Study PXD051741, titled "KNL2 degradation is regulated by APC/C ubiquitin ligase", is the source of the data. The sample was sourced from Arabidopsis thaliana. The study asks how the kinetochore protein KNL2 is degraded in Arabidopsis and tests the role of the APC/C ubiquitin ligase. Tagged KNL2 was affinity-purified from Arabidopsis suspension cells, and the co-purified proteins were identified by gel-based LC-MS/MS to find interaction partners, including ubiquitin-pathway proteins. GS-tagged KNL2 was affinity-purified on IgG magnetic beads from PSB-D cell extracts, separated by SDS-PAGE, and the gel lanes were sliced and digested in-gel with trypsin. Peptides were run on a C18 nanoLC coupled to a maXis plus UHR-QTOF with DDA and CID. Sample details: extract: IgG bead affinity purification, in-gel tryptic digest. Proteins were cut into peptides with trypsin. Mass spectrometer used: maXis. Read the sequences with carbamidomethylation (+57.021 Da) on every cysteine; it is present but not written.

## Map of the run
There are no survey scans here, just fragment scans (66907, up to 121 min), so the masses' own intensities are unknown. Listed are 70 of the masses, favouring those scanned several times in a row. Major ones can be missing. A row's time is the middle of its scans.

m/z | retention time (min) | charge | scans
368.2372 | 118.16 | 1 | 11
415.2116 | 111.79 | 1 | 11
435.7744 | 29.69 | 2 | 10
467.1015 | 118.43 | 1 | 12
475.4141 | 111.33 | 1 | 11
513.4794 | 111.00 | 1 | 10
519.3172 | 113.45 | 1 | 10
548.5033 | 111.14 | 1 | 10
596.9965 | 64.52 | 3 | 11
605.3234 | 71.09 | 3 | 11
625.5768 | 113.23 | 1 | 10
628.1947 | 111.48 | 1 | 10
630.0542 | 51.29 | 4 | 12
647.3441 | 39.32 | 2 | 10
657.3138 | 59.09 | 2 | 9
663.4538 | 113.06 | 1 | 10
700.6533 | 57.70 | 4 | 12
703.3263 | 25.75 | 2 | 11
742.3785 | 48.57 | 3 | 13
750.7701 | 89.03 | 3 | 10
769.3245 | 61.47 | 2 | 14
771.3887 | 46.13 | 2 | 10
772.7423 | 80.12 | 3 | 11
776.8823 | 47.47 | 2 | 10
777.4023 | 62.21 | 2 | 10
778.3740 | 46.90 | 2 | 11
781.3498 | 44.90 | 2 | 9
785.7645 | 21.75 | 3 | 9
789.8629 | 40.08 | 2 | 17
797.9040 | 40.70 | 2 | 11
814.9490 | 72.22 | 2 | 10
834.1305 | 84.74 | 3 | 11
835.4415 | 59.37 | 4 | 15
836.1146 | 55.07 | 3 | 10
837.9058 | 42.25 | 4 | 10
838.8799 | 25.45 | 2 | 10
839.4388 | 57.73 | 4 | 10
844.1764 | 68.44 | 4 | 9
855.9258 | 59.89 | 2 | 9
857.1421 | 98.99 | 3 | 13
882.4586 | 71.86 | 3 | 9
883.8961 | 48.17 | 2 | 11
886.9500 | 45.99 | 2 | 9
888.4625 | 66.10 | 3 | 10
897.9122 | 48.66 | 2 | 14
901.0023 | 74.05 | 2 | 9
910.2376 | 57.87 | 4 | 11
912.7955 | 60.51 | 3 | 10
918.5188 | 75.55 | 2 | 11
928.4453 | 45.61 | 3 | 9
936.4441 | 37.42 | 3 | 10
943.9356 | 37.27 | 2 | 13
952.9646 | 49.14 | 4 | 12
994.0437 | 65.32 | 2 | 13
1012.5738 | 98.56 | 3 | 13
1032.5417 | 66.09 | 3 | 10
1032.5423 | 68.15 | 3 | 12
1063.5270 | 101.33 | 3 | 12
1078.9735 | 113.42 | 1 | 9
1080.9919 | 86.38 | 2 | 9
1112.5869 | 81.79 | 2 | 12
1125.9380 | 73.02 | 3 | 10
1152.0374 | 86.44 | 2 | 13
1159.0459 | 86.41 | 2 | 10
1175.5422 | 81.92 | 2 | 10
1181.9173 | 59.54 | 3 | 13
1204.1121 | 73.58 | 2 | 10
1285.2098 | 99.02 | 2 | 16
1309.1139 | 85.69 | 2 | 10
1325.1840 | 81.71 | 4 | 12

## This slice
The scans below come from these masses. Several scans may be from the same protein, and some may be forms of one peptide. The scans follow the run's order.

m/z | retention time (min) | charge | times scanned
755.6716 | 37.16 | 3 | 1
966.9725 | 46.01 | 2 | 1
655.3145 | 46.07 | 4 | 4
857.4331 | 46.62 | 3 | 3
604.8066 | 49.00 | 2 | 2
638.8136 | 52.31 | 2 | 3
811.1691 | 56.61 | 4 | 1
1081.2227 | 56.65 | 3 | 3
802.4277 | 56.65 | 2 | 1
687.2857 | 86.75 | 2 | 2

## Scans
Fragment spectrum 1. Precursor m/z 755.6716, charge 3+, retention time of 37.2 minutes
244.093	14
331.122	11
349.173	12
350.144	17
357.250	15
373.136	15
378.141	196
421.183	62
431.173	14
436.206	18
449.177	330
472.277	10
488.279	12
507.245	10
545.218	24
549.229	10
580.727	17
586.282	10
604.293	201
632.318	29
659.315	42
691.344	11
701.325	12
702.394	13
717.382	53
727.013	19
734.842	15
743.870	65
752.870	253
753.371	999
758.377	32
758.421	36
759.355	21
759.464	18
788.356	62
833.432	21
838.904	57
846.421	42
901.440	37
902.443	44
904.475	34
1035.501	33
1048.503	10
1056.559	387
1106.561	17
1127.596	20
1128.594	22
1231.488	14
Best match: ENGASNASDQNAAMADSSVALNK - weak, 60%
Source protein: TBCC domain-containing protein 1 (AT9943_LOCUS9212, A0A7G2ED75), if the peptide is right
Peak annotations:
ion	m/z
b2	244.093
y15-NH3^2	759.355
y8	833.432
y9	904.475
y10	1035.501
y11	1106.561

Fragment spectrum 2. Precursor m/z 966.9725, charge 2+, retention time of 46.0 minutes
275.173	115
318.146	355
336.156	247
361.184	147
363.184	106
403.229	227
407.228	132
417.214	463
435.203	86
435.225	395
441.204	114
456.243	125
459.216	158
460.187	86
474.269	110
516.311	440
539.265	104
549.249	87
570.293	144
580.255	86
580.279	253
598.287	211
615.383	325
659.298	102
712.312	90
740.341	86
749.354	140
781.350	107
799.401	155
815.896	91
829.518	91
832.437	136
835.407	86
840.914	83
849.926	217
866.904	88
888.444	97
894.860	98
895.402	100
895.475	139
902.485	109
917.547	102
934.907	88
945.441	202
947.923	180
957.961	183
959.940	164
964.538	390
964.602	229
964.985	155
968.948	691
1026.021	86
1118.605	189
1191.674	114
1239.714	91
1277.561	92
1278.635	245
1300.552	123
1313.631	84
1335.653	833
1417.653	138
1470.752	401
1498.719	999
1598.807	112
Best match: YATVYGCSDSTIVLGAAGK - very strong, 99%
Source protein: TBCC domain-containing protein 1 (AT9943_LOCUS9212, A0A7G2ED75)
Peak annotations:
ion	m/z
y3	275.173
b3-H2O	318.146
b3	336.156
y5	403.229
a4	407.228
b4-H2O	417.214
b4	435.225
y6	516.311
a5	570.293
b5-H2O	580.279
b5	598.287
y7	615.383
y16^2	799.401
y9	829.518
y17-H2O^2	840.914
y17^2	849.926
precursor-H2O^2	957.961
y12	1118.605
y13	1278.635
b12-H2O	1300.552
y14	1335.653
b13	1417.653
y15	1498.719

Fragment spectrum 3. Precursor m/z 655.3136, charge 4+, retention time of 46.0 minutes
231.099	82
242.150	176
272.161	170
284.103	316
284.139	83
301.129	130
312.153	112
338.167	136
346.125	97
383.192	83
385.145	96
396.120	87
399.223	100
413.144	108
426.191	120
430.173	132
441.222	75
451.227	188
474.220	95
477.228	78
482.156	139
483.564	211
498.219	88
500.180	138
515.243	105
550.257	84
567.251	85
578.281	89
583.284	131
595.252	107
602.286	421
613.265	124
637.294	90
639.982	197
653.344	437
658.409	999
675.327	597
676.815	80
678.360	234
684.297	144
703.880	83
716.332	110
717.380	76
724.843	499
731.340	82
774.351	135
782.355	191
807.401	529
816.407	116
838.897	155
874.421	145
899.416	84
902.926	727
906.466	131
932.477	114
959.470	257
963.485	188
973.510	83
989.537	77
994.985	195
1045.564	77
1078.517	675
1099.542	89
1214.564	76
Best match: WNESLALGAIDPHDSLSHPTGASDK - strong, 90%
Source protein: TBCC domain-containing protein 1 (AT9943_LOCUS9212, A0A7G2ED75)
Peak annotations:
ion	m/z
internal ALG	242.150
internal SLA	272.161
b2-NH3	284.103
b2	301.129
y7^2	338.167
b3-NH3	413.144
b3	430.173
y5	477.228
y14^3	483.564
b4-NH3	500.180
y6	578.281
y17^3	583.284
y18^3	602.286
b5-NH3	613.265
internal PHDSLS	637.294
y19^3	639.982
y7	675.327
b6-NH3	684.297
y14-NH3^2	716.332
y14^2	724.843
y15^2	782.355
y16^2	838.897
y17^2	874.421
y9	899.416
y18^2	902.926
y19^2	959.470
y20^2	994.985
y11	1099.542
y12	1214.564
Likely co-fragmented peptide: TEDGVENLFER (2+, m/z 654.81): b2 231.099, b3 346.125, y3 451.227, y5 678.360, y6 807.401, y7 906.466, y8 963.485, y9 1078.517

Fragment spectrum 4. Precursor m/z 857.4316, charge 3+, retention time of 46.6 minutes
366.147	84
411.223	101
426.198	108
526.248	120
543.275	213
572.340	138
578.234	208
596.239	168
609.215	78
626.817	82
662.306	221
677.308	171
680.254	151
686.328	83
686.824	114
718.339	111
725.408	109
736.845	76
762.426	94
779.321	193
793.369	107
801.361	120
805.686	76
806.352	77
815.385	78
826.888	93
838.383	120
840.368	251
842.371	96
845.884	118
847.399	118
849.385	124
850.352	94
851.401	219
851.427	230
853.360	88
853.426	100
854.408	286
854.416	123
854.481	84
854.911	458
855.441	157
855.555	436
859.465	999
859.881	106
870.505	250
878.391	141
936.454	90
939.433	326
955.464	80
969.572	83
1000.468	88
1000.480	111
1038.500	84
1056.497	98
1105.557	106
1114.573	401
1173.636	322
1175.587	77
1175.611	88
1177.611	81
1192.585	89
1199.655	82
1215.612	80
Best match: NTFYSHLEEHITEVGIQPTINK - moderate, 70%
Source protein: TBCC domain-containing protein 1 (AT9943_LOCUS9212, A0A7G2ED75), if the peptide is right
Peak annotations:
ion	m/z
y5	572.340
b5-NH3	596.239
b11-H2O^2	677.308
b11^2	686.328
b11^2 isotope	686.824
y13^2	725.408
b12^2	736.845
b13^2	801.361
precursor-H2O^3	851.427
y8	870.505
y9	969.572
y11	1199.655

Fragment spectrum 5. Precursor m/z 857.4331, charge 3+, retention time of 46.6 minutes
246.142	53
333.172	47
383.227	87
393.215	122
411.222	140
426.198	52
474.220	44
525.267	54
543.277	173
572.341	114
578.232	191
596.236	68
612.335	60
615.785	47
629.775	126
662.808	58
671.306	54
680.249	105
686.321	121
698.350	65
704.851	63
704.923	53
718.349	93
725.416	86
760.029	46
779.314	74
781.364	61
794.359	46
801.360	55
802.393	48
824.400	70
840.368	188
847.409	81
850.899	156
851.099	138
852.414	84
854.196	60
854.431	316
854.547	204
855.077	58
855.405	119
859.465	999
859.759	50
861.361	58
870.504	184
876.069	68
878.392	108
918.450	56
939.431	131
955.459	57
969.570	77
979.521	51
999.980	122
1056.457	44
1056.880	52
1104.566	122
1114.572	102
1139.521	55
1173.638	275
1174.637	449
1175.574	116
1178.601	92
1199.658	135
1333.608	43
Best match: NTFYSHLEEHITEVGIQPTINK - strong, 90%
Source protein: TBCC domain-containing protein 1 (AT9943_LOCUS9212, A0A7G2ED75)
Peak annotations:
ion	m/z
y5	572.341
b5-NH3	596.236
b10^2	629.775
b11^2	686.321
y13^2	725.416
b13^2	801.360
b14^2	850.899
y8	870.504
y9	969.570
y17^2	979.521
b17^2	999.980
y19^2	1104.566
y11	1199.658

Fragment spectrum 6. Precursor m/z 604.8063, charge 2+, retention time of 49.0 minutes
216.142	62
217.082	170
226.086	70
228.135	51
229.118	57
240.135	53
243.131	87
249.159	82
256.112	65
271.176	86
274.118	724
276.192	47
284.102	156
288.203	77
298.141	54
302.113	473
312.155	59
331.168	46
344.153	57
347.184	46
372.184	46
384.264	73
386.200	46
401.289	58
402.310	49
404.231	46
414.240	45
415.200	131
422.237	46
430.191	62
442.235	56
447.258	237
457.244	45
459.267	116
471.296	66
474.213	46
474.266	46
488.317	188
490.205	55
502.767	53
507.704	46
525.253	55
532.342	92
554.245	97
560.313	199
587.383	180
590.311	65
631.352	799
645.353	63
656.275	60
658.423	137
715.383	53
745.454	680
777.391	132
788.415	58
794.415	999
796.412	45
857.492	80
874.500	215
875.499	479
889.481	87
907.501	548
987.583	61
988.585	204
Best match: DWLYATGNIR - very strong, 99%
Source protein: TBCC domain-containing protein 1 (AT9943_LOCUS9212, A0A7G2ED75)
Peak annotations:
ion	m/z
internal NI	228.135
y2-NH3	271.176
a2	274.118
b2-H2O	284.102
y2	288.203
b2	302.113
internal ATGN	344.153
internal TGNI	386.200
b3	415.200
y4	459.267
y5	560.313
y6	631.352
y7-NH3	777.391
y7	794.415
y8-H2O	889.481
y8	907.501

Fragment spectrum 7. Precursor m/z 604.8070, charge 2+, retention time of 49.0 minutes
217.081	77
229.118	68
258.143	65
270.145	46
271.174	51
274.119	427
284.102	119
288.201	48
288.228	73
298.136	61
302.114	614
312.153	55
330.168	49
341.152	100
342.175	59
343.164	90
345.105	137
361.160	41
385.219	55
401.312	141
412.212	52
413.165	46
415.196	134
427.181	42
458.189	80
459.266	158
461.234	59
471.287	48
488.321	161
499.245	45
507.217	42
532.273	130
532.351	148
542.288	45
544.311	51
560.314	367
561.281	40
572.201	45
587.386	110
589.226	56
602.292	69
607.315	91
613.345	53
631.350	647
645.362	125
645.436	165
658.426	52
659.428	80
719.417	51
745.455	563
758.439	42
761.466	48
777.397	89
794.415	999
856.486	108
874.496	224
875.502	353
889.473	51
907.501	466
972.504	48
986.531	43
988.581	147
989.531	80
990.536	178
Same precursor as scan 6 and at about the same time. Recurring here: that scan's b2, b3, y2, y4, y5, y6, y7 and y8.
Best match: DWLYATGNIR - very strong, 99%
Source protein: TBCC domain-containing protein 1 (AT9943_LOCUS9212, A0A7G2ED75)
Peak annotations:
ion	m/z
y2-NH3	271.174
a2	274.119
b2-H2O	284.102
y2	288.201
b2	302.114
y3-NH3	385.219
b3	415.196
y4	459.266
y5	560.314
y6-H2O	613.345
y6	631.350
y7	794.415
y8	907.501

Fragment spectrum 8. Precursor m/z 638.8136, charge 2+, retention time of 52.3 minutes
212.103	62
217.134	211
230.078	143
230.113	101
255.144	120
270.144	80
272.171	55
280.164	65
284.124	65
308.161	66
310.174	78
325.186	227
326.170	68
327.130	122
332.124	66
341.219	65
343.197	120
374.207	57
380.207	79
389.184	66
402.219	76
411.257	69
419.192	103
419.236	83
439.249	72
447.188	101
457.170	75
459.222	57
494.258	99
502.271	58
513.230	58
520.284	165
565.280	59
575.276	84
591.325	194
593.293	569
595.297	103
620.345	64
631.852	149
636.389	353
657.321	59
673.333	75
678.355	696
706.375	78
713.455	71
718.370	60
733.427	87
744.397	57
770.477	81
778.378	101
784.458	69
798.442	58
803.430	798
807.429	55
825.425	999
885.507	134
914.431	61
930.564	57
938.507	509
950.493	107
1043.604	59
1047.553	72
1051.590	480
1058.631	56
Best match: DNPFPLPDAYK - very strong, 99%
Source protein: TBCC domain-containing protein 1 (AT9943_LOCUS9212, A0A7G2ED75)
Peak annotations:
ion	m/z
b2	230.078
internal PDA	284.124
y2	310.174
internal LPD	326.170
b3	327.130
y7^2	402.219
internal PDAY	447.188
b4-NH3	457.170
internal PLPDA	494.258
y5-H2O	575.276
y5	593.293
internal PLPDAY	657.321
y6	706.375
y7	803.430
y8	950.493
y9	1047.553

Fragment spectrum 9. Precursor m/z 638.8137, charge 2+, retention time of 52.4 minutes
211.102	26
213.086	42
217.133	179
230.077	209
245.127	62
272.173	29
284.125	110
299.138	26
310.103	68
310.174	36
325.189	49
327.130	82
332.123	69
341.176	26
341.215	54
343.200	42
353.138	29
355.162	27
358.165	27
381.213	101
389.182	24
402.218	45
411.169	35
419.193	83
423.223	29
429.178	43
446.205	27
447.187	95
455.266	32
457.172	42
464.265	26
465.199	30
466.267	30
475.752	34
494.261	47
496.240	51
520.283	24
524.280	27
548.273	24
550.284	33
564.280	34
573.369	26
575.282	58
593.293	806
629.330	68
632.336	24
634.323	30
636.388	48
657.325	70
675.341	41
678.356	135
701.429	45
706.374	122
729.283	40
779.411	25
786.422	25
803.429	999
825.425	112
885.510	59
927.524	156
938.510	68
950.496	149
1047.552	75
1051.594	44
The same precursor as scan 8 and at about the same time. Recurring here: that scan's b3, y2, y5, y6, y7, y7^2, y8 and y9.
Best match: DNPFPLPDAYK - very strong, 99%
Source protein: TBCC domain-containing protein 1 (AT9943_LOCUS9212, A0A7G2ED75)
Peak annotations:
ion	m/z
internal PD	213.086
internal PF-CO	217.133
b2	230.077
internal PF	245.127
internal PDA	284.125
a3	299.138
b3-NH3	310.103
y2	310.174
b3	327.130
y3	381.213
y7^2	402.218
internal PLPD	423.223
internal PDAY	447.187
internal PFPL	455.266
b4-NH3	457.172
y8^2	475.752
internal PLPDA	494.261
y4	496.240
y9^2	524.280
y5-H2O	575.282
y5	593.293
internal PLPDAY	657.325
y6	706.374
y7	803.429
y8	950.496
y9	1047.552

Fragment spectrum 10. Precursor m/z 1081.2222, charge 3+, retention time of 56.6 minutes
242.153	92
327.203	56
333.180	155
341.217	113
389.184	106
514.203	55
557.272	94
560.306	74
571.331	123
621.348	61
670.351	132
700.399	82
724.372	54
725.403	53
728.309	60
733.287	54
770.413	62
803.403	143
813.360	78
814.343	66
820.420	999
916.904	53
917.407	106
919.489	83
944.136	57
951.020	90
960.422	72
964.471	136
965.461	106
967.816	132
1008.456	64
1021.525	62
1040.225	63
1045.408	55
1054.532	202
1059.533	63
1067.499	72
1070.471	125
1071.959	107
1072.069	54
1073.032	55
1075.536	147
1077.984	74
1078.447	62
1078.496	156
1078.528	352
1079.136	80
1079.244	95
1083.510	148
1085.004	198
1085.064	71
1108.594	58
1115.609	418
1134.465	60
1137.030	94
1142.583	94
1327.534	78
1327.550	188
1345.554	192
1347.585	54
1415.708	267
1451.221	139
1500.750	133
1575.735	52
Compared with scan 5, this peptide measures about 671.37 Da heavier. The peaks in common include scan 5's y13^2. Shifted by that mass, divided by the ion's charge: scan 5's b10^2 to 965.461 (b16^2 here), b13^2 to 1137.030 (b19^2 here).
Best match: LQVAPYNTFYSHLEEHITEVGIQPTINK - strong, 90%
Source protein: TBCC domain-containing protein 1 (AT9943_LOCUS9212, A0A7G2ED75)
Peak annotations:
ion	m/z
b2	242.153
b3	341.217
y6	700.399
y13^2	725.403
b16^2	965.461
y25^3	967.816
precursor-NH3^3	1075.536
b19^2	1137.030
y24^2	1415.708
y25^2	1451.221
y26^2	1500.750

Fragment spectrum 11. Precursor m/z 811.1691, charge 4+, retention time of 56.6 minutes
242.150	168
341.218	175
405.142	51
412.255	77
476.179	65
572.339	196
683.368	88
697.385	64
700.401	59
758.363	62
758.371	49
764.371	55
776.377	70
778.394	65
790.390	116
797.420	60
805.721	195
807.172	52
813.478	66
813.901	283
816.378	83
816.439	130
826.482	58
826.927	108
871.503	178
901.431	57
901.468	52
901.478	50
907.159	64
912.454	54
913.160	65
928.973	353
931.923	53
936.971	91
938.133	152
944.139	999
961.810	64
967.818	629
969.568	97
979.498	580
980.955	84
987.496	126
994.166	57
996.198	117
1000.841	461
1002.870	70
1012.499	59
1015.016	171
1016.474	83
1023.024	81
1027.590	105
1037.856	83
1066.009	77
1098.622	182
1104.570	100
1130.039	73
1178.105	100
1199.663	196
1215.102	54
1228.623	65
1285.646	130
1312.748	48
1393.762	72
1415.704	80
Same neutral mass as scan 10, at another charge and at about the same time. The peaks in common include that scan's b2, b3, y6, y24^2 and y25^3.
Best match: LQVAPYNTFYSHLEEHITEVGIQPTINK - very strong, 99%
Source protein: TBCC domain-containing protein 1 (AT9943_LOCUS9212, A0A7G2ED75)
Peak annotations:
ion	m/z
b2	242.150
b3	341.218
b4	412.255
y5	572.339
y6-NH3	683.368
y6	700.401
b19^3	758.363
y7	813.478
y24^3	944.139
y25^3	967.818
y9	969.568
y26^3	1000.841
y18^2	1023.024
y10	1098.622
y19^2	1104.570
y20^2	1178.105
y11	1199.663
b21^2	1215.102
y21^2	1228.623
y22^2	1285.646
y12	1312.748
y24^2	1415.704

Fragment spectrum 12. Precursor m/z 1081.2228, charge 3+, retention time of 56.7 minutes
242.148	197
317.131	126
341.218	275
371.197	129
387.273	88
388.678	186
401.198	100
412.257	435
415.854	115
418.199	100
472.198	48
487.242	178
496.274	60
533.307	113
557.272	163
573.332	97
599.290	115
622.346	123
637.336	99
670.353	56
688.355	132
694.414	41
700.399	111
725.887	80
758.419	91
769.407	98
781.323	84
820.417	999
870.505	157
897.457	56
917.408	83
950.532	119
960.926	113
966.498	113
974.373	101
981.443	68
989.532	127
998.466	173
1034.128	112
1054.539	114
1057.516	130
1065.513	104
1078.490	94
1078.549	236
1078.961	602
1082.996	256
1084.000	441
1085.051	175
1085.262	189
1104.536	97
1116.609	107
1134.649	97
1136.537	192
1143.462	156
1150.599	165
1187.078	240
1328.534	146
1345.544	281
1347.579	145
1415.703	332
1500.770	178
The same neutral mass as scan 11, at another charge and at about the same time. Shared peaks include scan 11's b2, b3, b4, y6 and y24^2.
Best match: LQVAPYNTFYSHLEEHITEVGIQPTINK - weak, 60%
Source protein: TBCC domain-containing protein 1 (AT9943_LOCUS9212, A0A7G2ED75), if the peptide is right
Peak annotations:
ion	m/z
b2	242.148
b3	341.218
b4	412.257
y6	700.399
y8	870.505
y24^2	1415.703
y26^2	1500.770

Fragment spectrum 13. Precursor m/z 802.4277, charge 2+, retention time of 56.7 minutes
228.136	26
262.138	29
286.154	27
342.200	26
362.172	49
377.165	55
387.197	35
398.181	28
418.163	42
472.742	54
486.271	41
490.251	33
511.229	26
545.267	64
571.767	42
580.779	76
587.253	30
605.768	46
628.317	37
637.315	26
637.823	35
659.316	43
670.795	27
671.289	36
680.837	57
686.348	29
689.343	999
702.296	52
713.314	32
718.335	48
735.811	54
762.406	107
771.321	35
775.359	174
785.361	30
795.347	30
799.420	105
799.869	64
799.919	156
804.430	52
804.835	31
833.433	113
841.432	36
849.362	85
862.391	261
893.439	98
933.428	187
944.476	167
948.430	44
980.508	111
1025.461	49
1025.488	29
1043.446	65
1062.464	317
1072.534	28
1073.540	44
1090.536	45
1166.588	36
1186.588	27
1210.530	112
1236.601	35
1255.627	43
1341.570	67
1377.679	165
Best match: LIPNWFAGEAIGSTK - moderate, 80%
Source protein: TBCC domain-containing protein 1 (AT9943_LOCUS9212, A0A7G2ED75), if the peptide is right
Peak annotations:
ion	m/z
internal PNW	398.181
y13-NH3^2	680.837
y13^2	689.343
y8	762.406
y9	833.433
y10	980.508
y11	1166.588
y13	1377.679

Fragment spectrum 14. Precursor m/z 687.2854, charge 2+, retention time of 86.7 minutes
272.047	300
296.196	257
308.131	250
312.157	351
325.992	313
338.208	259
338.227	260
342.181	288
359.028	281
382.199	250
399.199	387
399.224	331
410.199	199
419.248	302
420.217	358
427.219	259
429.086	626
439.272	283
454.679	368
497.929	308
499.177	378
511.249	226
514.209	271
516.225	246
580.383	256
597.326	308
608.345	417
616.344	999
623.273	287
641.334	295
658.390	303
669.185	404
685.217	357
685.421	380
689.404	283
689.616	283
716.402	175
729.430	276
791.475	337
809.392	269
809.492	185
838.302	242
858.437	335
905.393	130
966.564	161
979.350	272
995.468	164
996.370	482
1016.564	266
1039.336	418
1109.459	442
Best match: unknown

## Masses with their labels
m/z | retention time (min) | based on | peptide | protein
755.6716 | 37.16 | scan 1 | ENGASNASDQNAAMADSSVALNK (uncertain) | TBCC domain-containing protein 1 (A0A7G2ED75), if the peptide is right
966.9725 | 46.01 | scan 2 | YATVYGCSDSTIVLGAAGK | TBCC domain-containing protein 1 (A0A7G2ED75)
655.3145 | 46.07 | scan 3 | WNESLALGAIDPHDSLSHPTGASDK | TBCC domain-containing protein 1 (A0A7G2ED75)
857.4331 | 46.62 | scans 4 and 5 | NTFYSHLEEHITEVGIQPTINK | TBCC domain-containing protein 1 (A0A7G2ED75)
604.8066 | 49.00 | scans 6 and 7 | DWLYATGNIR | TBCC domain-containing protein 1 (A0A7G2ED75)
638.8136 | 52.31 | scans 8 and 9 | DNPFPLPDAYK | TBCC domain-containing protein 1 (A0A7G2ED75)
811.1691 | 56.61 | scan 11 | LQVAPYNTFYSHLEEHITEVGIQPTINK | TBCC domain-containing protein 1 (A0A7G2ED75)
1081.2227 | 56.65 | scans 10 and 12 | LQVAPYNTFYSHLEEHITEVGIQPTINK | TBCC domain-containing protein 1 (A0A7G2ED75)
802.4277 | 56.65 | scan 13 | LIPNWFAGEAIGSTK (uncertain) | TBCC domain-containing protein 1 (A0A7G2ED75), if the peptide is right
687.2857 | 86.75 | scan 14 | no label | -

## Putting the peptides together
- Scans 2, 3, 5, 6, 7, 8, 9, 10 and 11: 6 peptides of TBCC domain-containing protein 1 (AT9943_LOCUS9212, A0A7G2ED75). These scans cover residues 353-371, 417-469, 508-518 and 558-567 of its 575 residues. Scans 1, 4, 12 and 13 may belong here too.